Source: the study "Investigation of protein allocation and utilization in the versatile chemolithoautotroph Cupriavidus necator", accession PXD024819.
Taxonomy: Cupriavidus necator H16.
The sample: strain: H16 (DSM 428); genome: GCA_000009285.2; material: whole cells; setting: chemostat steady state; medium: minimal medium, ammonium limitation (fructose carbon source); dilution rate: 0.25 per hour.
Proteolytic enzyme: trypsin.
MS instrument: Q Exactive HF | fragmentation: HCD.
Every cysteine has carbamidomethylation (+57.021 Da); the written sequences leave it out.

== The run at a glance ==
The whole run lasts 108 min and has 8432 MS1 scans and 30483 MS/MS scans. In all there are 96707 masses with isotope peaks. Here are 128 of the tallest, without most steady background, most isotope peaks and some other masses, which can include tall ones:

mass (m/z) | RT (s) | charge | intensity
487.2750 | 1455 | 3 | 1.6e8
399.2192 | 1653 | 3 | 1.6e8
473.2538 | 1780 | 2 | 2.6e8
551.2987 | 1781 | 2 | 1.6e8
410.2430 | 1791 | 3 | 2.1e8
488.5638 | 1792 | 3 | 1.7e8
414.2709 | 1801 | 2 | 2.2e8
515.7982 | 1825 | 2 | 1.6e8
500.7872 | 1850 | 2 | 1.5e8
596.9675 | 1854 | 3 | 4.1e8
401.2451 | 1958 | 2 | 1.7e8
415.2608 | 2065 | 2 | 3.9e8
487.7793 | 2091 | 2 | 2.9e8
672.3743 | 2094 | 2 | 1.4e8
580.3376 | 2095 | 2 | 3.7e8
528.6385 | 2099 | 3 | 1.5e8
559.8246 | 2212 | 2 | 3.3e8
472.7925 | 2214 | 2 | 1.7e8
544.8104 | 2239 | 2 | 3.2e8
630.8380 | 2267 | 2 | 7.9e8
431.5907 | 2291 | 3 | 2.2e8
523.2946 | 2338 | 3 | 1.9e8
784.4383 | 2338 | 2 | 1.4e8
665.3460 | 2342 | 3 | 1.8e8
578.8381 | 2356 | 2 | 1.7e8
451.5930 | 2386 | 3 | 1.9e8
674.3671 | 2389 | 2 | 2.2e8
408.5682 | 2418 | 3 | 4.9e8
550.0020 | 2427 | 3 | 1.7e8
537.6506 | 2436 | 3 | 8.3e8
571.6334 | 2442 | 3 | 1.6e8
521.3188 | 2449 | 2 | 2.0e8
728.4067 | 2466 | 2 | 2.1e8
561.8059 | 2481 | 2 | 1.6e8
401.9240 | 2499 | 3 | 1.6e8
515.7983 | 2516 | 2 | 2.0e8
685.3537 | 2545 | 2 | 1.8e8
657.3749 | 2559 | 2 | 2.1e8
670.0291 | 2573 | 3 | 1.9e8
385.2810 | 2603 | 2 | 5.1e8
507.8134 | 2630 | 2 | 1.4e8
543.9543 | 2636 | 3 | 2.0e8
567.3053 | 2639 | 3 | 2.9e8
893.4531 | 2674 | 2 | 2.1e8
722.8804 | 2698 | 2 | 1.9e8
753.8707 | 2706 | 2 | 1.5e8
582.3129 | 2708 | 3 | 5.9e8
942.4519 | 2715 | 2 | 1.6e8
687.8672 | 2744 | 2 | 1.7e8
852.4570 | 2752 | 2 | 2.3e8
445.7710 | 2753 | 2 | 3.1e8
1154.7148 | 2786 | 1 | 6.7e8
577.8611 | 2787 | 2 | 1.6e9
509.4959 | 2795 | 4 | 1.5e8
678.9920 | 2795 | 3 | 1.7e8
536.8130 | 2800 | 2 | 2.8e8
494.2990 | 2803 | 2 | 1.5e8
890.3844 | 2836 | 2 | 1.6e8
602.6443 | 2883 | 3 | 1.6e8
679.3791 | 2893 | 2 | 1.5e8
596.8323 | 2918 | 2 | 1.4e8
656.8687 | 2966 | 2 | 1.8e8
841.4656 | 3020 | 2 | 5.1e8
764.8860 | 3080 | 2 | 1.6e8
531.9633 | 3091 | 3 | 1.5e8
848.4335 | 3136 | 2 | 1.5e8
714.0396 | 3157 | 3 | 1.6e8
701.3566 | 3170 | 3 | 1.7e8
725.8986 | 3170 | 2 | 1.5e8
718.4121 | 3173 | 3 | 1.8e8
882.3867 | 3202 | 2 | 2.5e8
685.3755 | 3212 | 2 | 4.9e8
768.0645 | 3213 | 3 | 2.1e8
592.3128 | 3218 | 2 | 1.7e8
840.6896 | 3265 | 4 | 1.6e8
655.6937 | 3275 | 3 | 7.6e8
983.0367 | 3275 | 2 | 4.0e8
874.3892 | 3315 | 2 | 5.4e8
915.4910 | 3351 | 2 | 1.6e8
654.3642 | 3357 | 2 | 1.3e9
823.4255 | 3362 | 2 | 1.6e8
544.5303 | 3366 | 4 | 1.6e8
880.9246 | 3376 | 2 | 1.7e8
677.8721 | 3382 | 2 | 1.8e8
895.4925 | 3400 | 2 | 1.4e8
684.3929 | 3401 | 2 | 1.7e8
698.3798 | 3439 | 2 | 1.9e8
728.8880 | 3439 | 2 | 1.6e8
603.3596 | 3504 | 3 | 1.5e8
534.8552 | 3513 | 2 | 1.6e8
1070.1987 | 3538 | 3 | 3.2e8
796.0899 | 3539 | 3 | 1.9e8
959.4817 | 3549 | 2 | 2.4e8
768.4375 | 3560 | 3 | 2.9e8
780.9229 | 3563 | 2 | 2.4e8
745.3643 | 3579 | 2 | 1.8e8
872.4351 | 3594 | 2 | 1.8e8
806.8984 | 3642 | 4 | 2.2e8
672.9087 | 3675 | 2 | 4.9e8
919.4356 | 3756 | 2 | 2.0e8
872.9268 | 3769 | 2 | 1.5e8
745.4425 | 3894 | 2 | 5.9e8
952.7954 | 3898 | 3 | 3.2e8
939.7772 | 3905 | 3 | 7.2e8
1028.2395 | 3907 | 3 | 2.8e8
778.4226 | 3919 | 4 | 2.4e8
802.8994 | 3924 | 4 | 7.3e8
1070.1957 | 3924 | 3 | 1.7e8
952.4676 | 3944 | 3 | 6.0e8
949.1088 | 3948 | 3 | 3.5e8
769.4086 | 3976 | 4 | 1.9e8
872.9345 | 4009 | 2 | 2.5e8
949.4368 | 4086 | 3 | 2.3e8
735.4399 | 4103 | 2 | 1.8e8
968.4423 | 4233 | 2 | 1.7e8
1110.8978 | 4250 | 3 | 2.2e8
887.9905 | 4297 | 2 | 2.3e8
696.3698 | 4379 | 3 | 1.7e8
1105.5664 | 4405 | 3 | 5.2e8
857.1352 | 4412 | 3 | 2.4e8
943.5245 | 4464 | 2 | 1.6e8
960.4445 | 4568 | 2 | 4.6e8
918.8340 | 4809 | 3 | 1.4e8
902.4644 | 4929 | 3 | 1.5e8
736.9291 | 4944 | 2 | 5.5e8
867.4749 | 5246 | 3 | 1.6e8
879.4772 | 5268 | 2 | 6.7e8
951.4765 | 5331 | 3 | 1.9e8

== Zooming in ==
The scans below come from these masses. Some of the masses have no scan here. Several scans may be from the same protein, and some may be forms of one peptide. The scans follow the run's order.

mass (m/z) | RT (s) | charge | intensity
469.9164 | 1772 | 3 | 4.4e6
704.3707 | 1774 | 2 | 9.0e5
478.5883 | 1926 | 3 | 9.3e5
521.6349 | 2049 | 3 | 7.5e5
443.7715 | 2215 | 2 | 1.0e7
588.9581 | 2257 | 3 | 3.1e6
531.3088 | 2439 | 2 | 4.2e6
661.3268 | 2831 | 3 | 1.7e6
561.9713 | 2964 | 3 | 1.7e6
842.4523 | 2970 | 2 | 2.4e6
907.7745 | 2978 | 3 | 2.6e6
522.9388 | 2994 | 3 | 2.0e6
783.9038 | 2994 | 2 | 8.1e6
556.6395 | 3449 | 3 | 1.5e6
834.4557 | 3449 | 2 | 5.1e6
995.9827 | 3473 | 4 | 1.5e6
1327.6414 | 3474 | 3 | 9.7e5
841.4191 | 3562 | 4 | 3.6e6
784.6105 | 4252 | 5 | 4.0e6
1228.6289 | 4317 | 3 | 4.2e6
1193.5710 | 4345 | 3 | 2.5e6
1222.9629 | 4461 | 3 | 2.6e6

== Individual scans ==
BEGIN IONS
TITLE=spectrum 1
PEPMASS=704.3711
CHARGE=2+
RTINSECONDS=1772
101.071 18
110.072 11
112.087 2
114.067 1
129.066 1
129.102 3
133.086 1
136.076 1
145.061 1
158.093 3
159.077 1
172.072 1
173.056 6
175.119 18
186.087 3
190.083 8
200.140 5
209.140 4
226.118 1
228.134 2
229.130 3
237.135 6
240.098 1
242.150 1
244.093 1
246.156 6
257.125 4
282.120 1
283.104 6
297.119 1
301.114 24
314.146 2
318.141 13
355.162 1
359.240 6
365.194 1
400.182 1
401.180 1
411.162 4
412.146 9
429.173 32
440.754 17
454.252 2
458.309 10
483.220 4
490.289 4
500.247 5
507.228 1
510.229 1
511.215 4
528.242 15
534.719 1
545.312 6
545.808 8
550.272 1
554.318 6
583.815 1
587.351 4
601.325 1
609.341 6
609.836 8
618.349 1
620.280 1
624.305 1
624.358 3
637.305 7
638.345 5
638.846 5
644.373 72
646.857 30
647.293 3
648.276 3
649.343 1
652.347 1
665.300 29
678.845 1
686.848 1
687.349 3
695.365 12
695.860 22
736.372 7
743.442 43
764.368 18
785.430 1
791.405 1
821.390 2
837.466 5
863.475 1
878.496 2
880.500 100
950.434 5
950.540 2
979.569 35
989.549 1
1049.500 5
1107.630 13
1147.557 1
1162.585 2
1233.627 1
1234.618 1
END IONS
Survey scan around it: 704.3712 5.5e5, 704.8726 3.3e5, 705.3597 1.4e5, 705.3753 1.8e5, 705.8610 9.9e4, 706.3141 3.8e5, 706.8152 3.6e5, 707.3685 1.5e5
Call: DGQQVHVGEVLAR (99%)
Protein: DNA-directed RNA polymerase subunit beta' (rpoC, Q0K607)
Peaks accounted for:
| m/z | ion |
|---|---|
| 101.071 | immonium Q |
| 110.072 | immonium H |
| 112.087 | immonium R-NH3 |
| 145.061 | a(2)+ |
| 158.093 | y(1)-NH3+ |
| 173.056 | b(2)+ |
| 175.119 | y(1)+ |
| 186.087 | GQ internal |
| 200.140 | QV-CO internal |
| 209.140 | VH-CO internal |
| 228.134 | QV internal |
| 229.130 | y(2)-NH3+ |
| 237.135 | VH internal |
| 246.156 | y(2)+ |
| 257.125 | QQ internal |
| 283.104 | b(3)-H2O+ |
| 301.114 | b(3)+ |
| 314.146 | GQQ internal |
| 359.240 | y(3)+ |
| 365.194 | QVH internal |
| 401.180 | a(4)+ |
| 411.162 | b(4)-H2O+ |
| 412.146 | b(4)-NH3+ |
| 429.173 | b(4)+ |
| 440.754 | y(8)++ |
| 458.309 | y(4)+ |
| 490.289 | y(9)++ |
| 500.247 | a(5)+ |
| 510.229 | b(5)-H2O+ |
| 511.215 | b(5)-NH3+ |
| 528.242 | b(5)+ |
| 545.312 | y(10)-H2O++ |
| 545.808 | y(10)-NH3++ |
| 554.318 | y(10)++ |
| 587.351 | y(5)+ |
| 609.341 | y(11)-H2O++ |
| 609.836 | y(11)-NH3++ |
| 618.349 | y(11)++ |
| 637.305 | a(6)+ |
| 638.345 | y(12)-NH3++ |
| 638.846 | y(12)-NH3++ 13C |
| 644.373 | y(6)+ |
| 646.857 | y(12)++ |
| 647.293 | b(6)-H2O+ |
| 648.276 | b(6)-NH3+ |
| 665.300 | b(6)+ |
| 695.365 | parent-H2O++ |
| 695.860 | parent-NH3++ |
| 736.372 | a(7)+ |
| 743.442 | y(7)+ |
| 764.368 | b(7)+ |
| 821.390 | b(8)+ |
| 863.475 | y(8)-NH3+ |
| 880.500 | y(8)+ |
| 950.434 | b(9)+ |
| 979.569 | y(9)+ |
| 1049.500 | b(10)+ |
| 1107.630 | y(10)+ |
| 1162.585 | b(11)+ |
| 1233.627 | b(12)+ |

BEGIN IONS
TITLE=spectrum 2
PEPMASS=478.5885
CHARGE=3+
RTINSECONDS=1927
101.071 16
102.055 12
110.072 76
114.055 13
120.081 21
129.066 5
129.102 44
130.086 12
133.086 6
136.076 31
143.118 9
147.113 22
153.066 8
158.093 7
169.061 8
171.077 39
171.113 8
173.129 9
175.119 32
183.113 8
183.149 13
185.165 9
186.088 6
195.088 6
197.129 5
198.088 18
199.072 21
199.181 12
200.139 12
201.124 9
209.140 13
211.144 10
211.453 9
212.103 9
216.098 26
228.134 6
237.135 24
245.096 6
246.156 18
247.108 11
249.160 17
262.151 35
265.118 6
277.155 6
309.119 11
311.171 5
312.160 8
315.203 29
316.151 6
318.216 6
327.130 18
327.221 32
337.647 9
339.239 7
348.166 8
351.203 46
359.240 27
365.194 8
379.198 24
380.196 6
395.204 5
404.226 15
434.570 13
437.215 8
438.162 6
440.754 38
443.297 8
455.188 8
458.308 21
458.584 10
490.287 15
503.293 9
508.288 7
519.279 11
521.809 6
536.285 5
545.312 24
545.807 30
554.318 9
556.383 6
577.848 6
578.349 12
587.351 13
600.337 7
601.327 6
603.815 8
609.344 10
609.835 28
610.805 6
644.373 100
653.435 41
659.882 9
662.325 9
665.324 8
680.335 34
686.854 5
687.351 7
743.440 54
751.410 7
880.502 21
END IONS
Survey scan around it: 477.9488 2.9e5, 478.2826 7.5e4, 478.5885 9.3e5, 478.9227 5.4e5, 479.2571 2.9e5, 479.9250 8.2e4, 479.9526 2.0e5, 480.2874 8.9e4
Compared with scan 1, this peptide measures about 26.02 Da heavier. Recurring here: scan 1's y(4)+, y(5)+, y(6)+, y(7)+, y(8)+, y(8)++, y(9)++ and y(10)++. Shifted by that mass: that scan's b(2)+ to 199.072, b(3)+ to 327.130, b(4)+ to 455.188.
Call: (+26.02)-DGQQVHVGEVLAR (80%)
Protein: DNA-directed RNA polymerase subunit beta' (rpoC, Q0K607), if the peptide is right
Peaks accounted for:
| m/z | ion |
|---|---|
| 101.071 | immonium Q |
| 102.055 | immonium E |
| 110.072 | immonium H |
| 114.055 | a(1)+ |
| 158.093 | y(1)-NH3+ |
| 171.077 | a(2)+ |
| 175.119 | y(1)+ |
| 186.088 | GQ internal |
| 199.072 | b(2)+ |
| 200.139 | QV-CO internal |
| 209.140 | VH-CO internal |
| 228.134 | QV internal |
| 237.135 | VH internal |
| 246.156 | y(2)+ |
| 309.119 | b(3)-H2O+ |
| 327.130 | b(3)+ |
| 337.647 | b(6)-NH3++ |
| 359.240 | y(3)+ |
| 365.194 | QVH internal |
| 438.162 | b(4)-NH3+ |
| 440.754 | y(8)++ |
| 455.188 | b(4)+ |
| 458.308 | y(4)+ |
| 490.287 | y(9)++ |
| 545.312 | y(10)-H2O++ |
| 545.807 | y(10)-NH3++ |
| 554.318 | y(10)++ |
| 587.351 | y(5)+ |
| 609.344 | y(11)-H2O++ |
| 609.835 | y(11)-NH3++ |
| 644.373 | y(6)+ |
| 743.440 | y(7)+ |
| 880.502 | y(8)+ |

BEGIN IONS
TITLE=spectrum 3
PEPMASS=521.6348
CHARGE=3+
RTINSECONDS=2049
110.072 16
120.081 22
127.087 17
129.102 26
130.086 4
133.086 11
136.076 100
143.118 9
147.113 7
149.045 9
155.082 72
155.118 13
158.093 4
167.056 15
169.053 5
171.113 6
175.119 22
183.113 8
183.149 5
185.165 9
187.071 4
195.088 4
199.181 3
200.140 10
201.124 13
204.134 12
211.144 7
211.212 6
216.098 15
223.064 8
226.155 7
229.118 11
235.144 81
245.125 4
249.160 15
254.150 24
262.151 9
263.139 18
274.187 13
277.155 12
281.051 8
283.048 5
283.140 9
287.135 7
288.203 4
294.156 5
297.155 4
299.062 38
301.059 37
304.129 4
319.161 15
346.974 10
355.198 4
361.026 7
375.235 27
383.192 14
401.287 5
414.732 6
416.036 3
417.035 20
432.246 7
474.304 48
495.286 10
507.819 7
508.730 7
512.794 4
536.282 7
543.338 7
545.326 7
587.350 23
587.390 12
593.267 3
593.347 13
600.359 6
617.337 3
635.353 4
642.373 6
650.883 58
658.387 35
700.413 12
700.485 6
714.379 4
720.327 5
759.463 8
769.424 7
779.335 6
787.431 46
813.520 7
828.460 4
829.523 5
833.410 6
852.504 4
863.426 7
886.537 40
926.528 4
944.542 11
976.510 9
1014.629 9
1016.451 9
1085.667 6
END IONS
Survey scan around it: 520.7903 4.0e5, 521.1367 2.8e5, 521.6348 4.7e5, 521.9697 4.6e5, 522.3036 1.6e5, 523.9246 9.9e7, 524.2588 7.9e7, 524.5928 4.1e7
Call: YVTNAKGELIVISR (99%)
Protein: DNA-directed RNA polymerase subunit beta' (rpoC, Q0K607)
Peaks accounted for:
| m/z | ion |
|---|---|
| 136.076 | immonium Y |
| 158.093 | y(1)-NH3+ |
| 175.119 | y(1)+ |
| 235.144 | a(2)+ |
| 262.151 | y(2)+ |
| 263.139 | b(2)+ |
| 287.135 | TNA internal |
| 375.235 | y(3)+ |
| 474.304 | y(4)+ |
| 507.819 | y(9)++ |
| 543.338 | y(10)++ |
| 587.390 | y(5)+ |
| 600.359 | y(11)++ |
| 642.373 | b(12)-H2O++ |
| 650.883 | y(12)++ |
| 700.413 | y(13)++ |
| 829.523 | y(7)+ |
| 863.426 | b(8)+ |
| 886.537 | y(8)+ |
| 976.510 | b(9)+ |
| 1014.629 | y(9)+ |
| 1085.667 | y(10)+ |

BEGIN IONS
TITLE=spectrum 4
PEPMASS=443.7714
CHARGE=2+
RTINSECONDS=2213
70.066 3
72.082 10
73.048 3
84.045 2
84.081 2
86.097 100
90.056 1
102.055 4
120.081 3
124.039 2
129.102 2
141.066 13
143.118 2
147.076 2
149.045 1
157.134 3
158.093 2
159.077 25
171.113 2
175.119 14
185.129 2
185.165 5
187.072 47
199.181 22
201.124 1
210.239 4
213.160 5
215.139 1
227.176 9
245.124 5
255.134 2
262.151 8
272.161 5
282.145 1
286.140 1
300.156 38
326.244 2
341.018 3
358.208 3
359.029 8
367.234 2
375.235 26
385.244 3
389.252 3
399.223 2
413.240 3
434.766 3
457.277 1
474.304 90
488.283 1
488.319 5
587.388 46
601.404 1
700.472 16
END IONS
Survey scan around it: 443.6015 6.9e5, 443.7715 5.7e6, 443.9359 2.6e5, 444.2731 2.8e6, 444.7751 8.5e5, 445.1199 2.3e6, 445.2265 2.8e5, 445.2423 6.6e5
Relative to scan 3, this peptide measures about 676.35 Da lighter. Recurring here: scan 3's y(1)+, y(2)+, y(3)+, y(4)+ and y(5)+. Moved by the same mass: that scan's b(8)+ to 187.072 (b(2)+ here), b(9)+ to 300.156 (b(3)+ here).
Call: GELIVISR (99%)
Protein: DNA-directed RNA polymerase subunit beta' (rpoC, Q0K607)
Peaks accounted for:
| m/z | ion |
|---|---|
| 72.082 | immonium V |
| 84.045 | immonium E-H2O |
| 86.097 | immonium L/I |
| 102.055 | immonium E |
| 158.093 | y(1)-NH3+ |
| 159.077 | a(2)+ |
| 175.119 | y(1)+ |
| 185.165 | IV-CO internal |
| 187.072 | b(2)+ |
| 199.181 | LI-CO internal |
| 201.124 | IS internal |
| 213.160 | IV internal |
| 227.176 | LI internal |
| 245.124 | y(2)-NH3+ |
| 262.151 | y(2)+ |
| 272.161 | a(3)+ |
| 282.145 | b(3)-H2O+ |
| 300.156 | b(3)+ |
| 326.244 | LIV internal |
| 358.208 | y(3)-NH3+ |
| 375.235 | y(3)+ |
| 385.244 | a(4)+ |
| 413.240 | b(4)+ |
| 434.766 | parent-H2O++ |
| 457.277 | y(4)-NH3+ |
| 474.304 | y(4)+ |
| 587.388 | y(5)+ |
| 700.472 | y(6)+ |

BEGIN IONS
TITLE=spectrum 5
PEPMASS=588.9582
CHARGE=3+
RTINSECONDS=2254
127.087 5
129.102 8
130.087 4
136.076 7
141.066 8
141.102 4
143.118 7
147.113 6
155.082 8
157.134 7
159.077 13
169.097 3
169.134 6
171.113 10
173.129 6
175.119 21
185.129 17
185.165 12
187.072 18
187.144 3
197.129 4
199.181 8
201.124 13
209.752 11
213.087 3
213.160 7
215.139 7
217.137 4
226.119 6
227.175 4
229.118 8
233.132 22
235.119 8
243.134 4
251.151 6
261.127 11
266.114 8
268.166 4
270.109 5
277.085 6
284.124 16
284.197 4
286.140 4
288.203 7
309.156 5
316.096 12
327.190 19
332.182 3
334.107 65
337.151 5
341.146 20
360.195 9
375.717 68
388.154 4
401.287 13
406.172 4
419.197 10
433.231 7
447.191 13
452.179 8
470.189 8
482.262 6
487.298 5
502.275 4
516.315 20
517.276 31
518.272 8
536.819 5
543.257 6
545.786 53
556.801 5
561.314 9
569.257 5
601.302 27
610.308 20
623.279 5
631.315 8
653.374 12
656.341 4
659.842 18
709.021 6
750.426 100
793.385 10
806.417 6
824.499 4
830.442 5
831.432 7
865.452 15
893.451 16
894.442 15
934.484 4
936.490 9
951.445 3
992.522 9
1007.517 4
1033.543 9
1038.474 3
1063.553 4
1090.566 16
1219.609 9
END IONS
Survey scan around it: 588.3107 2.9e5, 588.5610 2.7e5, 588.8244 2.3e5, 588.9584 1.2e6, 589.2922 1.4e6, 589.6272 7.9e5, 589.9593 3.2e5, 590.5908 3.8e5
Call: GEM(+15.99)IVEGPADPHDILR (99%)
Protein: DNA-directed RNA polymerase subunit beta' (rpoC, Q0K607)
Peaks accounted for:
| m/z | ion |
|---|---|
| 127.087 | GP-CO internal |
| 141.102 | PA-CO internal |
| 155.082 | GP internal |
| 159.077 | a(2)+ |
| 169.097 | PA internal |
| 175.119 | y(1)+ |
| 185.165 | IV-CO internal |
| 187.072 | b(2)+ |
| 199.181 | IL-CO internal |
| 201.124 | VE-CO internal |
| 213.087 | DP internal |
| 213.160 | IV internal |
| 226.119 | GPA internal |
| 227.175 | IL internal |
| 229.118 | VE internal |
| 233.132 | M(+15.99)I-CO internal |
| 235.119 | PH internal |
| 261.127 | M(+15.99)I internal |
| 266.114 | EGP-H2O internal |
| 270.109 | b(3)-CH4SO+ |
| 277.085 | EM(+15.99) internal |
| 284.124 | EGP internal |
| 286.140 | VEG internal |
| 288.203 | y(2)+ |
| 316.096 | b(3)-H2O+ |
| 327.190 | y(5)++ |
| 334.107 | b(3)+ |
| 341.146 | GPAD internal |
| 360.195 | M(+15.99)IV internal |
| 375.717 | y(6)++ |
| 401.287 | y(3)+ |
| 419.197 | a(4)+ |
| 433.231 | y(7)++ |
| 447.191 | b(4)+ |
| 482.262 | b(5)-CH4SO+ |
| 516.315 | y(4)+ |
| 517.276 | y(9)++ |
| 545.786 | y(10)++ |
| 601.302 | y(11)-H2O++ |
| 610.308 | y(11)++ |
| 653.374 | y(5)+ |
| 659.842 | y(12)++ |
| 750.426 | y(6)+ |
| 865.452 | y(7)+ |
| 936.490 | y(8)+ |
| 951.445 | b(10)-CH4SO+ |
| 1033.543 | y(9)+ |
| 1090.566 | y(10)+ |
| 1219.609 | y(11)+ |

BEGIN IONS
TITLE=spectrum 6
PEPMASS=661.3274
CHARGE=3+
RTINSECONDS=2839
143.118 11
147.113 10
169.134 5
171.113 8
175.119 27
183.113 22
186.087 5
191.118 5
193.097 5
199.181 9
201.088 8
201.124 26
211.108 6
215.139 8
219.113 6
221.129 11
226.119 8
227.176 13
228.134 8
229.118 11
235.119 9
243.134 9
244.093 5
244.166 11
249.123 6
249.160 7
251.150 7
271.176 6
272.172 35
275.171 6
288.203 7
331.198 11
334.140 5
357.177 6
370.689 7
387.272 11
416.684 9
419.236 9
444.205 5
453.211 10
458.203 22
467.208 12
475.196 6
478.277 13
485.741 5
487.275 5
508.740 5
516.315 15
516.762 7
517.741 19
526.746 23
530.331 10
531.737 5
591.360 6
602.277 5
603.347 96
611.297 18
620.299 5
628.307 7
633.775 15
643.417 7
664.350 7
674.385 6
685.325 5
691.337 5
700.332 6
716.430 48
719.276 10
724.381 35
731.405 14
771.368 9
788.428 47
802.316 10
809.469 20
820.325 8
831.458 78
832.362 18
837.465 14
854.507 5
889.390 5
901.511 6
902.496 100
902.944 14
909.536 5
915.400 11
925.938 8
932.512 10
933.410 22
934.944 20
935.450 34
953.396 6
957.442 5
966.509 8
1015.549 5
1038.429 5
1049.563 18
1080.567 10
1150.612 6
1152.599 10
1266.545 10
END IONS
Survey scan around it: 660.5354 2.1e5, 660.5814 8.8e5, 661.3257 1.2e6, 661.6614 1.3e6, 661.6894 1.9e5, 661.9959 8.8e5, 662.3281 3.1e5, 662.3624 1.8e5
Call: IN(+0.98)GRGEGM(+15.99)TFADISEVIR (90%)
Protein: DNA-directed RNA polymerase subunit beta' (rpoC, Q0K607)
Peaks accounted for:
| m/z | ion |
|---|---|
| 175.119 | y(1)+ |
| 191.118 | FA-CO internal |
| 201.124 | a(2)+ |
| 211.108 | b(2)-H2O+ |
| 219.113 | FA internal |
| 221.129 | TF-CO internal |
| 229.118 | b(2)+ |
| 244.093 | GEG internal |
| 249.123 | TF internal |
| 271.176 | y(2)-NH3+ |
| 288.203 | y(2)+ |
| 334.140 | FAD internal |
| 387.272 | y(3)+ |
| 416.684 | b(8)++ |
| 458.203 | b(9)-H2O++ |
| 467.208 | b(9)++ |
| 516.315 | y(4)+ |
| 531.737 | b(10)-H2O++ |
| 603.347 | y(5)+ |
| 628.307 | b(6)+ |
| 633.775 | b(12)++ |
| 685.325 | b(7)+ |
| 716.430 | y(6)+ |
| 831.458 | y(7)+ |
| 832.362 | b(8)+ |
| 902.496 | y(8)+ |
| 902.944 | y(17)-CH4SO++ |
| 915.400 | b(9)-H2O+ |
| 925.938 | y(17)-H2O++ |
| 933.410 | b(9)+ |
| 934.944 | y(17)++ |
| 935.450 | y(17)++ 13C |
| 1049.563 | y(9)+ |
| 1150.612 | y(10)+ |
| 1266.545 | b(12)+ |

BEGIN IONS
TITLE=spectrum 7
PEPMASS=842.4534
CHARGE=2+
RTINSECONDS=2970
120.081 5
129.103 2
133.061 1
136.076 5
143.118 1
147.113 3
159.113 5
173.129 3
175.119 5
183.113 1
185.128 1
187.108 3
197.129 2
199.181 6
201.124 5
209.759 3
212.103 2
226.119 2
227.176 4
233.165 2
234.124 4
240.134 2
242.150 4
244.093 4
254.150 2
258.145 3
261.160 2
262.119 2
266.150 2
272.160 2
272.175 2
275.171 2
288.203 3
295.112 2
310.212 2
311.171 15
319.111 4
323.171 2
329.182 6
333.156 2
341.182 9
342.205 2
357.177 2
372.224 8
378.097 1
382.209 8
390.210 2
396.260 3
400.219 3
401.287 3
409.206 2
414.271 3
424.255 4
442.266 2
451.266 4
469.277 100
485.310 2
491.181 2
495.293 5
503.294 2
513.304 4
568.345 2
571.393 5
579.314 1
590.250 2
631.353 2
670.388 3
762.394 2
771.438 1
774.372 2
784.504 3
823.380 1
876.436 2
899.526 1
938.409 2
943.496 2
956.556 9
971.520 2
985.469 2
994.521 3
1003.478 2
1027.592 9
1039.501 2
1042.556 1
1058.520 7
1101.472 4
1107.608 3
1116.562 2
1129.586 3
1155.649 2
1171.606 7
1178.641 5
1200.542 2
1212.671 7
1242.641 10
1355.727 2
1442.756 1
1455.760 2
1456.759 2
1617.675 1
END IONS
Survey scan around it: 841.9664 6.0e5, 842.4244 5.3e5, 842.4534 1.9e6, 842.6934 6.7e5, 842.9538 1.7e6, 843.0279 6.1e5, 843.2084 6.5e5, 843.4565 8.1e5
Call: AGISIAIDDM(+15.99)LVPPQK (99%)
Protein: DNA-directed RNA polymerase subunit beta' (rpoC, Q0K607)
Peaks accounted for:
| m/z | ion |
|---|---|
| 129.103 | y(1)-H2O+ |
| 147.113 | y(1)+ |
| 173.129 | IS-CO internal |
| 183.113 | IS-H2O internal |
| 185.128 | IA internal |
| 197.129 | VP internal |
| 201.124 | IS internal |
| 226.119 | PQ internal |
| 242.150 | b(3)+ |
| 254.150 | SIA-H2O internal |
| 258.145 | y(2)-NH3+ |
| 272.160 | SIA internal |
| 275.171 | y(2)+ |
| 310.212 | LVP internal |
| 311.171 | b(4)-H2O+ |
| 323.171 | PPQ internal |
| 329.182 | b(4)+ |
| 372.224 | y(3)+ |
| 378.097 | DDM(+15.99) internal |
| 414.271 | a(5)+ |
| 424.255 | b(5)-H2O+ |
| 442.266 | b(5)+ |
| 451.266 | y(4)-H2O+ |
| 469.277 | y(4)+ |
| 485.310 | a(6)+ |
| 491.181 | IDDM(+15.99) internal |
| 495.293 | b(6)-H2O+ |
| 513.304 | b(6)+ |
| 568.345 | y(5)+ |
| 943.496 | y(8)+ |
| 985.469 | b(10)-H2O+ |
| 994.521 | y(9)-CH4SO+ |
| 1003.478 | b(10)+ |
| 1058.520 | y(9)+ |
| 1107.608 | y(10)-CH4SO+ |
| 1116.562 | b(11)+ |
| 1171.606 | y(10)+ |
| 1178.641 | y(11)-CH4SO+ |
| 1242.641 | y(11)+ |
| 1355.727 | y(12)+ |
| 1442.756 | y(13)+ |
Apparently also in the isolation window: FIFM(+15.99)SAEATPEIVGR [z=2] - y(1)+ 175.119, b(2)+ 261.160, y(6)+ 670.388, y(7)+ 771.438, y(9)+ 971.520, y(10)+ 1042.556, y(11)+ 1129.586

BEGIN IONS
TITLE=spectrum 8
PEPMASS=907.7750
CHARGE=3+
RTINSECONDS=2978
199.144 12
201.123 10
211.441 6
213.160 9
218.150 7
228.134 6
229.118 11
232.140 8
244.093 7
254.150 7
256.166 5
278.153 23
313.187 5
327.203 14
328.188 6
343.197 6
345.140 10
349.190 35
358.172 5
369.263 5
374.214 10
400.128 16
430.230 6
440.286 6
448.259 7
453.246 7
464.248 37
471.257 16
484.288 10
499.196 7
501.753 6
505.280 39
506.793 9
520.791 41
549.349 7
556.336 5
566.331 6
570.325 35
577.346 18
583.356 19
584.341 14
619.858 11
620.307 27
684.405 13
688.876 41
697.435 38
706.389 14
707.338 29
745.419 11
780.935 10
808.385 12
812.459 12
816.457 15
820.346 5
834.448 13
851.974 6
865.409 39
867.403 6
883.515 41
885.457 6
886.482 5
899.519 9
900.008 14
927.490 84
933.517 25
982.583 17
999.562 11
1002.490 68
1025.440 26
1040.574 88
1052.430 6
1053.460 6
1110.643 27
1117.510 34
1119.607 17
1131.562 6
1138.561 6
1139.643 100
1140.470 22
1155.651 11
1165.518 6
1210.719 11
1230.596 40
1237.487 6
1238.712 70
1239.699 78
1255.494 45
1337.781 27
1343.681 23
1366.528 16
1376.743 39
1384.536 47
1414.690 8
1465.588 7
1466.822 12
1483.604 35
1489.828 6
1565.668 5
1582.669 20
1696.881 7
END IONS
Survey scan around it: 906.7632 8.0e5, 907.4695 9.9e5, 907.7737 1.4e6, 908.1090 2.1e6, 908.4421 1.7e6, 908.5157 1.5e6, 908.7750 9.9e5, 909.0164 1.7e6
Call: RLVDVTQDLVVVEDDCGTSN(+0.98)GVAMK (99%)
Protein: DNA-directed RNA polymerase subunit beta' (rpoC, Q0K607)
Peaks accounted for:
| m/z | ion |
|---|---|
| 199.144 | VV internal |
| 201.123 | VT internal |
| 213.160 | LV internal |
| 228.134 | GVA internal |
| 229.118 | DL internal |
| 244.093 | QD internal |
| 278.153 | y(2)+ |
| 328.188 | LVD internal |
| 345.140 | TQD internal |
| 349.190 | y(3)+ |
| 369.263 | b(3)+ |
| 448.259 | y(4)+ |
| 464.248 | b(8)++ |
| 484.288 | b(4)+ |
| 505.280 | y(5)+ |
| 520.791 | b(9)++ |
| 566.331 | b(5)-NH3+ |
| 570.325 | b(10)++ |
| 583.356 | b(5)+ |
| 619.858 | b(11)++ |
| 620.307 | y(6)+ |
| 684.405 | b(6)+ |
| 707.338 | y(7)+ |
| 808.385 | y(8)+ |
| 812.459 | b(7)+ |
| 865.409 | y(9)+ |
| 927.490 | b(8)+ |
| 1025.440 | y(10)+ |
| 1040.574 | b(9)+ |
| 1139.643 | b(10)+ |
| 1140.470 | y(11)+ |
| 1210.719 | a(11)+ |
| 1237.487 | y(12)-H2O+ |
| 1238.712 | b(11)+ |
| 1255.494 | y(12)+ |
| 1337.781 | b(12)+ |
| 1366.528 | y(13)-H2O+ |
| 1384.536 | y(13)+ |
| 1465.588 | y(14)-H2O+ |
| 1466.822 | b(13)+ |
| 1483.604 | y(14)+ |
| 1582.669 | y(15)+ |
| 1696.881 | b(15)+ |

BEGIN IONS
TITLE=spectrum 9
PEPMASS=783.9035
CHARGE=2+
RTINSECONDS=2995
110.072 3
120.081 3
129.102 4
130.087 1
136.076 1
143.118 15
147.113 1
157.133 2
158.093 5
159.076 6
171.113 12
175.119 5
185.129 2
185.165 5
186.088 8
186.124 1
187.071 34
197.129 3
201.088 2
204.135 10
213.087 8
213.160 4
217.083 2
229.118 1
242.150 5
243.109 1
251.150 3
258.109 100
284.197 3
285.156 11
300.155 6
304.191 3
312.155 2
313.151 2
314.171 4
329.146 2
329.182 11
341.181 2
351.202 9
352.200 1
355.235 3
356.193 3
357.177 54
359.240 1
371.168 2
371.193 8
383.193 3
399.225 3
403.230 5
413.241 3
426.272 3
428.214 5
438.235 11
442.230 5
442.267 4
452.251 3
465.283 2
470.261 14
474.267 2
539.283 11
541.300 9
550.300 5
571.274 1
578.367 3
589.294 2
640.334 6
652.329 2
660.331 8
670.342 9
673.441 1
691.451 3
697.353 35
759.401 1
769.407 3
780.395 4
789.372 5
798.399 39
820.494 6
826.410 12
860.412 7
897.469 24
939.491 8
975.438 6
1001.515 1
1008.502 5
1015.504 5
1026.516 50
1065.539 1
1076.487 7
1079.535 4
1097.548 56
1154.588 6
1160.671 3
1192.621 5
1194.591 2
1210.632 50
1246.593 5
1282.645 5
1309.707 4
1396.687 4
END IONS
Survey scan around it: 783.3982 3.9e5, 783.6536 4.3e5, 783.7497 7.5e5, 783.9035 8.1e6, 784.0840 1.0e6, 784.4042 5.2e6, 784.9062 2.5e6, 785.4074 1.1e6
Call: DAAVLAEVTGTTSFGK (99%)
Protein: DNA-directed RNA polymerase subunit beta' (rpoC, Q0K607)
Peaks accounted for:
| m/z | ion |
|---|---|
| 120.081 | immonium F |
| 129.102 | y(1)-H2O+ |
| 130.087 | y(1)-NH3+ |
| 143.118 | AV-CO internal |
| 147.113 | y(1)+ |
| 157.133 | LA-CO internal |
| 159.076 | a(2)+ |
| 171.113 | AV internal |
| 185.129 | LA internal |
| 185.165 | VL-CO internal |
| 186.124 | y(2)-H2O+ |
| 187.071 | b(2)+ |
| 201.088 | AE internal |
| 204.135 | y(2)+ |
| 213.160 | VL internal |
| 229.118 | EV internal |
| 242.150 | AAV internal |
| 258.109 | b(3)+ |
| 284.197 | AVL internal |
| 300.155 | AEV internal |
| 314.171 | LAE internal |
| 329.182 | a(4)+ |
| 351.202 | y(3)+ |
| 355.235 | AAVL internal |
| 357.177 | b(4)+ |
| 413.241 | VLAE internal |
| 438.235 | y(4)+ |
| 442.267 | a(5)+ |
| 452.251 | b(5)-H2O+ |
| 470.261 | b(5)+ |
| 539.283 | y(5)+ |
| 541.300 | b(6)+ |
| 640.334 | y(6)+ |
| 652.329 | b(7)-H2O+ |
| 670.342 | b(7)+ |
| 697.353 | y(7)+ |
| 769.407 | b(8)+ |
| 780.395 | y(8)-H2O+ |
| 798.399 | y(8)+ |
| 897.469 | y(9)+ |
| 1008.502 | y(10)-H2O+ |
| 1026.516 | y(10)+ |
| 1079.535 | y(11)-H2O+ |
| 1097.548 | y(11)+ |
| 1192.621 | y(12)-H2O+ |
| 1210.632 | y(12)+ |
| 1309.707 | y(13)+ |
Apparently also in the isolation window: IHTLIIEPSVGLTDAEADDIAR [z=3] - y(1)+ 175.119, b(2)+ 251.150, b(3)+ 352.200, y(3)+ 359.240, b(4)+ 465.283, y(4)+ 474.267, b(5)+ 578.367, y(5)+ 589.294, y(6)+ 660.331, b(6)+ 691.451, y(7)+ 789.372, b(7)+ 820.494, y(8)+ 860.412, y(9)+ 975.438, y(10)+ 1076.487, b(11)+ 1160.671, y(12)+ 1246.593

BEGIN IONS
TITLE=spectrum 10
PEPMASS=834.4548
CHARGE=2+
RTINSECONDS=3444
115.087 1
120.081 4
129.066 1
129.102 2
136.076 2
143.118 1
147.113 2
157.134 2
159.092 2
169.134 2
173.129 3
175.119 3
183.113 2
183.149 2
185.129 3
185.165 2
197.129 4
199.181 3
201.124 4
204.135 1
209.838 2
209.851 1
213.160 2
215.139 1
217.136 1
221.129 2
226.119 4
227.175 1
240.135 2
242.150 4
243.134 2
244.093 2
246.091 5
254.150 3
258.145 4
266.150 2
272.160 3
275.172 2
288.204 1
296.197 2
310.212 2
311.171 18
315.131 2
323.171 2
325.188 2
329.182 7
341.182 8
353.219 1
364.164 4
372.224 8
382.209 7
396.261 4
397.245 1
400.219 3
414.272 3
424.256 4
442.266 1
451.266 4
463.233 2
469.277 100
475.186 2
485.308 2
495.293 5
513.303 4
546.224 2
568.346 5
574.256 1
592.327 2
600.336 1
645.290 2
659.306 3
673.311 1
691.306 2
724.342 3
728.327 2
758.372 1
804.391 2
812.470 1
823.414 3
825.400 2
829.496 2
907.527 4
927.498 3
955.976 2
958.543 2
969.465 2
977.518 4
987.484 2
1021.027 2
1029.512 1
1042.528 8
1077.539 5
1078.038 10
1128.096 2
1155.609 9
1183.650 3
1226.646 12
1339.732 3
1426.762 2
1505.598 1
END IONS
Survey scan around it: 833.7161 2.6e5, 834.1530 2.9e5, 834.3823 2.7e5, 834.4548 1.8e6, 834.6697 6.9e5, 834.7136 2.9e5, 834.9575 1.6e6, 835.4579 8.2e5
Against scan 7, this peptide measures about 16.00 Da lighter. Recurring here: that scan's b(4)+, b(5)+, b(6)+, y(1)+, y(2)+, y(3)+, y(4)+ and y(5)+. Shifted by that mass: scan 7's b(10)+ to 987.484, y(8)+ to 927.498, y(9)+ to 1042.528, y(10)+ to 1155.609, y(11)+ to 1226.646.
Call: AGISIAIDDMLVPPQK (99%)
Protein: DNA-directed RNA polymerase subunit beta' (rpoC, Q0K607)
Peaks accounted for:
| m/z | ion |
|---|---|
| 129.066 | b(2)+ |
| 129.102 | y(1)-H2O+ |
| 147.113 | y(1)+ |
| 157.134 | IA-CO internal |
| 169.134 | VP-CO internal |
| 173.129 | IS-CO internal |
| 183.113 | IS-H2O internal |
| 185.129 | IA internal |
| 185.165 | LV-CO internal |
| 197.129 | VP internal |
| 201.124 | IS internal |
| 213.160 | LV internal |
| 226.119 | PQ internal |
| 242.150 | b(3)+ |
| 254.150 | SIA-H2O internal |
| 258.145 | y(2)-NH3+ |
| 272.160 | SIA internal |
| 275.172 | y(2)+ |
| 310.212 | LVP internal |
| 311.171 | b(4)-H2O+ |
| 323.171 | PPQ internal |
| 329.182 | b(4)+ |
| 372.224 | y(3)+ |
| 414.272 | a(5)+ |
| 424.256 | b(5)-H2O+ |
| 442.266 | b(5)+ |
| 451.266 | y(4)-H2O+ |
| 469.277 | y(4)+ |
| 475.186 | IDDM internal |
| 485.308 | a(6)+ |
| 495.293 | b(6)-H2O+ |
| 513.303 | b(6)+ |
| 568.346 | y(5)+ |
| 812.470 | y(7)+ |
| 927.498 | y(8)+ |
| 969.465 | b(10)-H2O+ |
| 987.484 | b(10)+ |
| 1042.528 | y(9)+ |
| 1155.609 | y(10)+ |
| 1226.646 | y(11)+ |
| 1339.732 | y(12)+ |
| 1426.762 | y(13)+ |

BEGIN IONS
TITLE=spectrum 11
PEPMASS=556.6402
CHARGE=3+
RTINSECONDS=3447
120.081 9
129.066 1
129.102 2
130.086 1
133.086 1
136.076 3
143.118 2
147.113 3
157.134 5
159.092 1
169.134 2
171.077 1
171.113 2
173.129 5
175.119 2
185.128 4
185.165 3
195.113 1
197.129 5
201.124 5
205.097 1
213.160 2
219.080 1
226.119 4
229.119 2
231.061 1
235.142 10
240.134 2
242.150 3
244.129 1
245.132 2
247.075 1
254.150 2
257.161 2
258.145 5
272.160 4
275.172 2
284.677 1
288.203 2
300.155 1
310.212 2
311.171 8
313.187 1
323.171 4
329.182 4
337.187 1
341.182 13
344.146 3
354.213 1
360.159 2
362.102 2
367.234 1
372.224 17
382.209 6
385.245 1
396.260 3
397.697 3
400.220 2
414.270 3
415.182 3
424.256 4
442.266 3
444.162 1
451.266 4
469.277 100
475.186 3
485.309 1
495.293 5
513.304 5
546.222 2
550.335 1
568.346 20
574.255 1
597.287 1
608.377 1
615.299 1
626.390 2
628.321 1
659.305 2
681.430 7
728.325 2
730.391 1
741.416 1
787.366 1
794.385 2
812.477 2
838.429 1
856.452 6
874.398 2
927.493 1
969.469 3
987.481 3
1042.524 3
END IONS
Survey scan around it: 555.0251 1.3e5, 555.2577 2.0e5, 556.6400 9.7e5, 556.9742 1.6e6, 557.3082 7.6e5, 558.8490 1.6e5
The same neutral mass as scan 10, in a different charge state and at about the same time. Recurring here: scan 10's y(1)+, y(2)+, y(3)+, y(4)+, y(5)+, y(7)+, y(8)+ and y(9)+.
Call: AGISIAIDDMLVPPQK (99%)
Protein: DNA-directed RNA polymerase subunit beta' (rpoC, Q0K607)
Peaks accounted for:
| m/z | ion |
|---|---|
| 129.066 | b(2)+ |
| 129.102 | y(1)-H2O+ |
| 130.086 | y(1)-NH3+ |
| 143.118 | GI-CO internal |
| 147.113 | y(1)+ |
| 157.134 | IA-CO internal |
| 169.134 | VP-CO internal |
| 171.113 | GI internal |
| 173.129 | IS-CO internal |
| 185.128 | IA internal |
| 185.165 | LV-CO internal |
| 195.113 | PP internal |
| 197.129 | VP internal |
| 201.124 | IS internal |
| 213.160 | LV internal |
| 219.080 | DM-CO internal |
| 226.119 | PQ internal |
| 229.119 | ID internal |
| 231.061 | DD internal |
| 235.142 | y(4)++ |
| 242.150 | b(3)+ |
| 245.132 | ML internal |
| 247.075 | DM internal |
| 254.150 | SIA-H2O internal |
| 257.161 | y(2)-H2O+ |
| 258.145 | y(2)-NH3+ |
| 272.160 | SIA internal |
| 275.172 | y(2)+ |
| 284.677 | y(5)++ |
| 300.155 | AID internal |
| 310.212 | LVP internal |
| 311.171 | b(4)-H2O+ |
| 323.171 | PPQ internal |
| 329.182 | b(4)+ |
| 344.146 | IDD internal |
| 354.213 | y(3)-H2O+ |
| 360.159 | DML internal |
| 362.102 | DDM internal |
| 372.224 | y(3)+ |
| 385.245 | ISIA internal |
| 414.270 | a(5)+ |
| 415.182 | AIDD internal |
| 424.256 | b(5)-H2O+ |
| 442.266 | b(5)+ |
| 451.266 | y(4)-H2O+ |
| 469.277 | y(4)+ |
| 475.186 | IDDM internal |
| 485.309 | a(6)+ |
| 495.293 | b(6)-H2O+ |
| 513.304 | b(6)+ |
| 568.346 | y(5)+ |
| 608.377 | b(7)-H2O+ |
| 626.390 | b(7)+ |
| 681.430 | y(6)+ |
| 741.416 | b(8)+ |
| 812.477 | y(7)+ |
| 838.429 | b(9)-H2O+ |
| 927.493 | y(8)+ |
| 969.469 | b(10)-H2O+ |
| 987.481 | b(10)+ |
| 1042.524 | y(9)+ |

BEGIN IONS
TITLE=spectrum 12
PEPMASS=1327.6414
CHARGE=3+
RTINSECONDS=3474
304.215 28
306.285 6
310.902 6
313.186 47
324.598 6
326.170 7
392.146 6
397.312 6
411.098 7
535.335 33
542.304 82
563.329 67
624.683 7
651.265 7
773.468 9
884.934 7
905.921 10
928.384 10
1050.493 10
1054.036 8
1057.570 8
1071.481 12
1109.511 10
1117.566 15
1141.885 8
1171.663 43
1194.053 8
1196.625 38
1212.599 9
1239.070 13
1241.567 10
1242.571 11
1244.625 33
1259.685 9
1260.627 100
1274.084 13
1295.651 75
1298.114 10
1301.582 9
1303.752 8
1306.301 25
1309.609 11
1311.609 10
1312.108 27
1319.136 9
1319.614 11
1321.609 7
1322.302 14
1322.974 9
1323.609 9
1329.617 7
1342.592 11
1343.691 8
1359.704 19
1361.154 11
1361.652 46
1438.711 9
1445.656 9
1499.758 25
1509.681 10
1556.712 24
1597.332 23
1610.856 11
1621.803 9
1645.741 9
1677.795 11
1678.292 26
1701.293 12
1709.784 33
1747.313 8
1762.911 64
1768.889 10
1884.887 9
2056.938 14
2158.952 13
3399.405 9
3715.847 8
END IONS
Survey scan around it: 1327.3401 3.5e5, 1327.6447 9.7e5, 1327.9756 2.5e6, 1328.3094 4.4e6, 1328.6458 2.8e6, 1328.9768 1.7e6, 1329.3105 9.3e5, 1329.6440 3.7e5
Call: AIQLHPLVCAAFNADFDGDQMAVHVPLSLEAQM(+15.99)EAR (60%)
Protein: DNA-directed RNA polymerase subunit beta' (rpoC, Q0K607), if the peptide is right
Peaks accounted for:
| m/z | ion |
|---|---|
| 313.186 | b(3)+ |
| 535.335 | a(5)+ |
| 563.329 | b(5)+ |
| 773.468 | b(7)+ |
| 884.934 | b(16)++ |
| 1050.493 | y(9)+ |
| 1196.625 | y(11)-CH4SO+ |
| 1260.627 | y(11)+ |
| 1306.301 | parent-CH4SO+++ |
| 1311.609 | b(24)++ |
| 1312.108 | b(24)++ 13C |
| 1321.609 | y(24)-H2O++ |
| 1359.704 | y(12)+ |
| 1361.154 | b(25)++ |
| 1621.803 | b(15)+ |
| 1677.795 | y(31)-CH4SO++ |
| 1678.292 | y(31)-CH4SO++ 13C |
| 1701.293 | y(31)-NH3++ |
| 1709.784 | y(31)++ |
| 1768.889 | b(16)+ |

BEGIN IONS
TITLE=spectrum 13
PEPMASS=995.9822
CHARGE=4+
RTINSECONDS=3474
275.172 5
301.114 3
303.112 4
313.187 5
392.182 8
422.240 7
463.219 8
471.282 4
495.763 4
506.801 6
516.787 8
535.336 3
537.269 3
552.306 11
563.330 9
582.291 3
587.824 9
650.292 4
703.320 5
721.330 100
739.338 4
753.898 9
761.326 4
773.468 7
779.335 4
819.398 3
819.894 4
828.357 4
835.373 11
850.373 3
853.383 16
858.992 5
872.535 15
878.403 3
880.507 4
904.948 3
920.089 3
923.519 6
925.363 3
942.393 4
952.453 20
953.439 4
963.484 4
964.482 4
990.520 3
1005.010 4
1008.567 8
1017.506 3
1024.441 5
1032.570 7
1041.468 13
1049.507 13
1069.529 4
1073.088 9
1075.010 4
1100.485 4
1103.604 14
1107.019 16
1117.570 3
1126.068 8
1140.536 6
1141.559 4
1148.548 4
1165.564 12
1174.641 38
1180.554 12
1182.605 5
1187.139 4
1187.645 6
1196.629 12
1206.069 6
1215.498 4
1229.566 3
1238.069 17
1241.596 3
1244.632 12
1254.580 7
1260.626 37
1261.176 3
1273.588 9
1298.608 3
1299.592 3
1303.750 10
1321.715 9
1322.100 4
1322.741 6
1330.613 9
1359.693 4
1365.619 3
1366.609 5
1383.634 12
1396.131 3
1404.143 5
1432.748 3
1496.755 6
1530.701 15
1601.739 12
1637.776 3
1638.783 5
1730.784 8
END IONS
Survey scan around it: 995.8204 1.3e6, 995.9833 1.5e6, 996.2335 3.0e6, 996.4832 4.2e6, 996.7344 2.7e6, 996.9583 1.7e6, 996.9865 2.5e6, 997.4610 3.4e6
Call: AIQLHPLVCAAFNADFDGDQMAVHVPLSLEAQM(+15.99)EAR (99%)
Protein: DNA-directed RNA polymerase subunit beta' (rpoC, Q0K607)
Peaks accounted for:
| m/z | ion |
|---|---|
| 301.114 | NAD internal |
| 303.112 | CAA internal |
| 313.187 | b(3)+ |
| 516.787 | b(9)++ |
| 535.336 | a(5)+ |
| 552.306 | b(10)++ |
| 563.330 | b(5)+ |
| 582.291 | y(10)++ |
| 587.824 | b(11)++ |
| 650.292 | y(5)+ |
| 703.320 | y(6)-H2O+ |
| 721.330 | y(6)+ |
| 753.898 | b(14)++ |
| 773.468 | b(7)+ |
| 850.373 | y(7)+ |
| 872.535 | b(8)+ |
| 963.484 | y(17)++ |
| 1017.506 | y(19)-CH4SO++ |
| 1032.570 | b(9)+ |
| 1049.507 | y(19)++ |
| 1103.604 | b(10)+ |
| 1107.019 | y(20)++ |
| 1148.548 | y(21)-CH4SO++ |
| 1174.641 | b(11)+ |
| 1180.554 | y(21)++ |
| 1196.629 | y(11)-CH4SO+ |
| 1206.069 | y(22)-CH4SO++ |
| 1229.566 | y(22)-NH3++ |
| 1238.069 | y(22)++ |
| 1241.596 | y(23)-CH4SO++ |
| 1260.626 | y(11)+ |
| 1273.588 | y(23)++ |
| 1298.608 | y(24)-CH4SO++ |
| 1321.715 | b(12)+ |
| 1322.100 | y(24)-NH3++ |
| 1330.613 | y(24)++ |
| 1359.693 | y(12)+ |
| 1404.143 | y(25)++ |
| 1432.748 | y(13)-CH4SO+ |
| 1496.755 | y(13)+ |

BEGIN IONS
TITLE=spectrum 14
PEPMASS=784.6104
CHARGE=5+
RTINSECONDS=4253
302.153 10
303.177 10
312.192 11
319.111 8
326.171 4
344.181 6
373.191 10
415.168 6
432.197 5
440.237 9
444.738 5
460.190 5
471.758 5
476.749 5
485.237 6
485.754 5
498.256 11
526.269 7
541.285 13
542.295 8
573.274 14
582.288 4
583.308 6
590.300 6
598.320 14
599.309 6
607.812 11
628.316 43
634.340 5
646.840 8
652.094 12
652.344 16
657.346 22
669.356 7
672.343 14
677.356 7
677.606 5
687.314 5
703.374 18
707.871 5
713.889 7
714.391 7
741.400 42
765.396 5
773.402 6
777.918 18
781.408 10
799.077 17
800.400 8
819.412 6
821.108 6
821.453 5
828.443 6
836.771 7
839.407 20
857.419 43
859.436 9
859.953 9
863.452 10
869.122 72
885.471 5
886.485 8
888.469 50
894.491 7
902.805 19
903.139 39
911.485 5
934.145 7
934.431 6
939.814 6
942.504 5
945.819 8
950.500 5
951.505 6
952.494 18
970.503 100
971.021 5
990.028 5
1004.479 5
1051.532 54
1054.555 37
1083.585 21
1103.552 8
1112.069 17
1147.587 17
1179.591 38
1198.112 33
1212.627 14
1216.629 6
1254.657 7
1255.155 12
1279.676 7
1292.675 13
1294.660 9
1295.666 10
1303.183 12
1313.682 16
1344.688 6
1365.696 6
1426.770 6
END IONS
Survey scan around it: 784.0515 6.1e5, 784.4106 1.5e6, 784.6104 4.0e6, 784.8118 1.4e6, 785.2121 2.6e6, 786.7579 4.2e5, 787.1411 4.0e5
Call: GLMAKPDGSIIETPITAN(+0.98)FREGLNVLQYFISTHGAR with an M+1 precursor (85%)
Protein: DNA-directed RNA polymerase subunit beta' (rpoC, Q0K607)
Peaks accounted for:
| m/z | ion |
|---|---|
| 302.153 | b(3)+ |
| 303.177 | y(3)+ |
| 312.192 | TPI internal |
| 326.171 | IET-H2O internal |
| 344.181 | IET internal |
| 373.191 | b(4)+ |
| 440.237 | y(4)+ |
| 444.738 | y(8)++ |
| 476.749 | b(10)-H2O++ |
| 485.754 | b(10)++ |
| 498.256 | PITAN(+0.98) internal |
| 526.269 | y(9)++ |
| 541.285 | y(5)+ |
| 542.295 | b(11)++ |
| 583.308 | PDGSII internal |
| 590.300 | y(10)++ |
| 628.316 | y(6)+ |
| 646.840 | y(11)++ |
| 657.346 | b(13)++ |
| 703.374 | y(18)+++ |
| 741.400 | y(7)+ |
| 765.396 | y(20)+++ |
| 799.077 | y(21)+++ |
| 836.771 | y(22)+++ |
| 839.407 | b(9)-H2O+ |
| 857.419 | b(9)+ |
| 869.122 | y(23)+++ |
| 888.469 | y(8)+ |
| 902.805 | y(24)+++ |
| 903.139 | y(24)+++ 13C |
| 942.504 | a(10)+ |
| 945.819 | y(25)+++ |
| 952.494 | b(10)-H2O+ |
| 970.503 | b(10)+ |
| 1051.532 | y(9)+ |
| 1054.555 | y(18)++ |
| 1083.585 | b(11)+ |
| 1103.552 | y(19)-NH3++ |
| 1112.069 | y(19)++ |
| 1147.587 | y(20)++ |
| 1179.591 | y(10)+ |
| 1198.112 | y(21)++ |
| 1212.627 | b(12)+ |
| 1254.657 | y(22)++ |
| 1255.155 | y(22)++ 13C |
| 1292.675 | y(11)+ |
| 1294.660 | y(23)-NH3++ |
| 1295.666 | b(13)-H2O+ |
| 1303.183 | y(23)++ |
| 1313.682 | b(13)+ |
| 1344.688 | y(24)-H2O++ |

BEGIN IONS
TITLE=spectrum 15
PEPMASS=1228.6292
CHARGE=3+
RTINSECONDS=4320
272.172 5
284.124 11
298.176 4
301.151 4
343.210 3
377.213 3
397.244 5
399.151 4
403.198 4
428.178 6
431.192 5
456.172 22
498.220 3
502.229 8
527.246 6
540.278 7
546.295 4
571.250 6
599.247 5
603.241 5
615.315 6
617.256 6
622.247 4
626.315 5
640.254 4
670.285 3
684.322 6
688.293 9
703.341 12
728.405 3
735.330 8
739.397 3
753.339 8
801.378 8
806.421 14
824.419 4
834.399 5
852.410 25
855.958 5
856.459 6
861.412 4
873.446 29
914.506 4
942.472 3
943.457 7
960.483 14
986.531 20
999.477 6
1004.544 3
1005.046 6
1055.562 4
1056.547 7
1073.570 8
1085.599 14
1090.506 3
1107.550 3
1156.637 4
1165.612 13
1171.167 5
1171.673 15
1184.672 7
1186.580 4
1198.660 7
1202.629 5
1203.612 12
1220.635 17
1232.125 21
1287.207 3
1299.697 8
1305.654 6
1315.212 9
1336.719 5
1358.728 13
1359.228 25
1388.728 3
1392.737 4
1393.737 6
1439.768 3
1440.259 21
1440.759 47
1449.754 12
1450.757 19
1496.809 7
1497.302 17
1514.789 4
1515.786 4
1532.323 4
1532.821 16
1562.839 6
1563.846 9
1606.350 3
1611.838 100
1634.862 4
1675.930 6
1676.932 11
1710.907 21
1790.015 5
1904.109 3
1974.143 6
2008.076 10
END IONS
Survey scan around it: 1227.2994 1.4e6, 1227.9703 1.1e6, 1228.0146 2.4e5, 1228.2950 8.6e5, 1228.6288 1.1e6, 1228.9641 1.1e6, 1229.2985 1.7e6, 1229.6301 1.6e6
Call: TLM(+15.99)LASNNVLFPAN(+0.98)GDPSIVPSQDVVLGLYYTTR with an M+1 precursor (90%)
Protein: DNA-directed RNA polymerase subunit beta' (rpoC, Q0K607)
Peaks accounted for:
| m/z | ion |
|---|---|
| 284.124 | PAN(+0.98) internal |
| 298.176 | b(3)-CH4SO+ |
| 377.213 | y(3)+ |
| 397.244 | PSIV internal |
| 428.178 | PSQD internal |
| 431.192 | FPAN(+0.98) internal |
| 456.172 | PAN(+0.98)GD internal |
| 527.246 | PSQDV internal |
| 540.278 | y(4)+ |
| 546.295 | b(5)+ |
| 615.315 | b(6)-H2O+ |
| 626.315 | PSQDVV internal |
| 703.341 | y(5)+ |
| 806.421 | y(14)++ |
| 855.958 | y(15)++ |
| 856.459 | y(15)++ 13C |
| 861.412 | b(8)+ |
| 873.446 | y(7)+ |
| 942.472 | b(9)-H2O+ |
| 943.457 | b(9)-NH3+ |
| 960.483 | b(9)+ |
| 986.531 | y(8)+ |
| 1004.544 | y(18)++ |
| 1005.046 | y(18)++ 13C |
| 1055.562 | b(10)-H2O+ |
| 1056.547 | b(10)-NH3+ |
| 1073.570 | b(10)+ |
| 1085.599 | y(9)+ |
| 1156.637 | b(11)-CH4SO+ |
| 1184.672 | y(10)+ |
| 1202.629 | b(11)-H2O+ |
| 1203.612 | b(11)-NH3+ |
| 1220.635 | b(11)+ |
| 1232.125 | y(23)++ |
| 1299.697 | y(11)+ |
| 1305.654 | y(24)++ |
| 1388.728 | b(13)+ |
| 1514.789 | y(13)+ |
| 1515.786 | y(13)+ 13C |
| 1611.838 | y(14)+ |
| 1710.907 | y(15)+ |
| 2008.076 | y(18)+ |

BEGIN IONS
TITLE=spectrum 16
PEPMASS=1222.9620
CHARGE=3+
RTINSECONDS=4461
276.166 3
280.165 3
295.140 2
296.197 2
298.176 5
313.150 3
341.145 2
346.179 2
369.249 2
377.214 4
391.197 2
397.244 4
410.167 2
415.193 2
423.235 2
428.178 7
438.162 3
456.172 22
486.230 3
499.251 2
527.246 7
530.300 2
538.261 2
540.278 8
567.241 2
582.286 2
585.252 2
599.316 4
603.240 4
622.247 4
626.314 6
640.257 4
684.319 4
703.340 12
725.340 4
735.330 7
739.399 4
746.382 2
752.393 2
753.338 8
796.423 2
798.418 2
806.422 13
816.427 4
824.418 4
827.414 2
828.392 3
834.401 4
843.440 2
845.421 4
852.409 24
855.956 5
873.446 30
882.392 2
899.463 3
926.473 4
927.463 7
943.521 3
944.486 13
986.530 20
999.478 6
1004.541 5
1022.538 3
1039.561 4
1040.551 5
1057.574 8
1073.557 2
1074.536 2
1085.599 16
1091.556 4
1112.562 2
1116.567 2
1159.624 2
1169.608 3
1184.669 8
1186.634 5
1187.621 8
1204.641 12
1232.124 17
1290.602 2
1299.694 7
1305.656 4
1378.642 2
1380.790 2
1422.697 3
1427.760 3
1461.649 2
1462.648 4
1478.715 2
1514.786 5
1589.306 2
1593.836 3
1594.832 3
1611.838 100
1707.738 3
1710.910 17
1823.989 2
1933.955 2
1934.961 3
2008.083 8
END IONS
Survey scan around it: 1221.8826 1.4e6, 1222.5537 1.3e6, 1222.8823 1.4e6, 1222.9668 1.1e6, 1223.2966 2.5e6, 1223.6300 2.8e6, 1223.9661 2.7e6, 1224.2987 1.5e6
Call: TLMLASNNVLFPAN(+0.98)GDPSIVPSQDVVLGLYYTTR (90%)
Protein: DNA-directed RNA polymerase subunit beta' (rpoC, Q0K607)
Peaks accounted for:
| m/z | ion |
|---|---|
| 276.166 | y(2)+ |
| 280.165 | PSI-H2O internal |
| 295.140 | PSQ-H2O internal |
| 298.176 | PSI internal |
| 313.150 | PSQ internal |
| 341.145 | PAN(+0.98)G internal |
| 346.179 | b(3)+ |
| 369.249 | VVLG internal |
| 377.214 | y(3)+ |
| 397.244 | PSIV internal |
| 415.193 | SNNV internal |
| 428.178 | PSQD internal |
| 456.172 | PAN(+0.98)GD internal |
| 527.246 | PSQDV internal |
| 530.300 | b(5)+ |
| 540.278 | y(4)+ |
| 599.316 | b(6)-H2O+ |
| 626.314 | PSQDVV internal |
| 703.340 | y(5)+ |
| 798.418 | y(6)-H2O+ |
| 806.422 | y(14)++ |
| 816.427 | y(6)+ |
| 827.414 | b(8)-H2O+ |
| 828.392 | b(8)-NH3+ |
| 845.421 | b(8)+ |
| 855.956 | y(15)++ |
| 873.446 | y(7)+ |
| 926.473 | b(9)-H2O+ |
| 927.463 | b(9)-NH3+ |
| 944.486 | b(9)+ |
| 986.530 | y(8)+ |
| 1004.541 | y(18)++ |
| 1039.561 | b(10)-H2O+ |
| 1040.551 | b(10)-NH3+ |
| 1057.574 | b(10)+ |
| 1085.599 | y(9)+ |
| 1184.669 | y(10)+ |
| 1186.634 | b(11)-H2O+ |
| 1187.621 | b(11)-NH3+ |
| 1204.641 | b(11)+ |
| 1232.124 | y(23)++ |
| 1299.694 | y(11)+ |
| 1305.656 | y(24)++ |
| 1427.760 | y(12)+ |
| 1514.786 | y(13)+ |
| 1593.836 | y(14)-H2O+ |
| 1594.832 | y(14)-H2O+ 13C |
| 1611.838 | y(14)+ |
| 1710.910 | y(15)+ |
| 1823.989 | y(16)+ |
| 2008.083 | y(18)+ |

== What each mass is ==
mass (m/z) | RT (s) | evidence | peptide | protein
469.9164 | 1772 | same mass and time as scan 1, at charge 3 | DGQQVHVGEVLAR | rpoC
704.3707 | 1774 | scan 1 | DGQQVHVGEVLAR | rpoC
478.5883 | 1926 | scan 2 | (+26.02)-DGQQVHVGEVLAR (uncertain) | rpoC, if the peptide is right
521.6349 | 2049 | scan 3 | YVTNAKGELIVISR | rpoC
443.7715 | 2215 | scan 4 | GELIVISR | rpoC
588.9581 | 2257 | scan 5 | GEM(+15.99)IVEGPADPHDILR | rpoC
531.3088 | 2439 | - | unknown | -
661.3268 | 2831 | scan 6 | IN(+0.98)GRGEGM(+15.99)TFADISEVIR | rpoC
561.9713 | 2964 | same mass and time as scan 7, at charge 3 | AGISIAIDDM(+15.99)LVPPQK | rpoC
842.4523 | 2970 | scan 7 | AGISIAIDDM(+15.99)LVPPQK | rpoC
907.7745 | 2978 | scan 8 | RLVDVTQDLVVVEDDCGTSN(+0.98)GVAMK | rpoC
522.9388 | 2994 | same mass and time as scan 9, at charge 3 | DAAVLAEVTGTTSFGK | rpoC
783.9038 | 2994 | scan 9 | DAAVLAEVTGTTSFGK | rpoC
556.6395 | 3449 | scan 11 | AGISIAIDDMLVPPQK | rpoC
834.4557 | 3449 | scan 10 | AGISIAIDDMLVPPQK | rpoC
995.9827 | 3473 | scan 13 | AIQLHPLVCAAFNADFDGDQMAVHVPLSLEAQM(+15.99)EAR | rpoC
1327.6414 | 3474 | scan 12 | AIQLHPLVCAAFNADFDGDQMAVHVPLSLEAQM(+15.99)EAR (uncertain) | rpoC, if the peptide is right
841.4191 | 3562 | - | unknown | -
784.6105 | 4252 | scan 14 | GLMAKPDGSIIETPITAN(+0.98)FREGLNVLQYFISTHGAR with an M+1 precursor | rpoC
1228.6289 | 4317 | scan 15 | TLM(+15.99)LASNNVLFPAN(+0.98)GDPSIVPSQDVVLGLYYTTR with an M+1 precursor | rpoC
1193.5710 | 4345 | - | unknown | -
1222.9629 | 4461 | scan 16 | TLMLASNNVLFPAN(+0.98)GDPSIVPSQDVVLGLYYTTR | rpoC

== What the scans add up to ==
- Scans 1, 3, 4, 5, 6, 7, 8, 9, 10, 11, 13, 14, 15 and 16: 11 peptides of DNA-directed RNA polymerase subunit beta' (rpoC, Q0K607). These scans cover residues 447-516, 519-536, 641-656, 751-786, 805-829, 972-985, 1118-1130, 1159-1174 and 1213-1228 of its 1415 residues. Scans 2 and 12 may belong here too.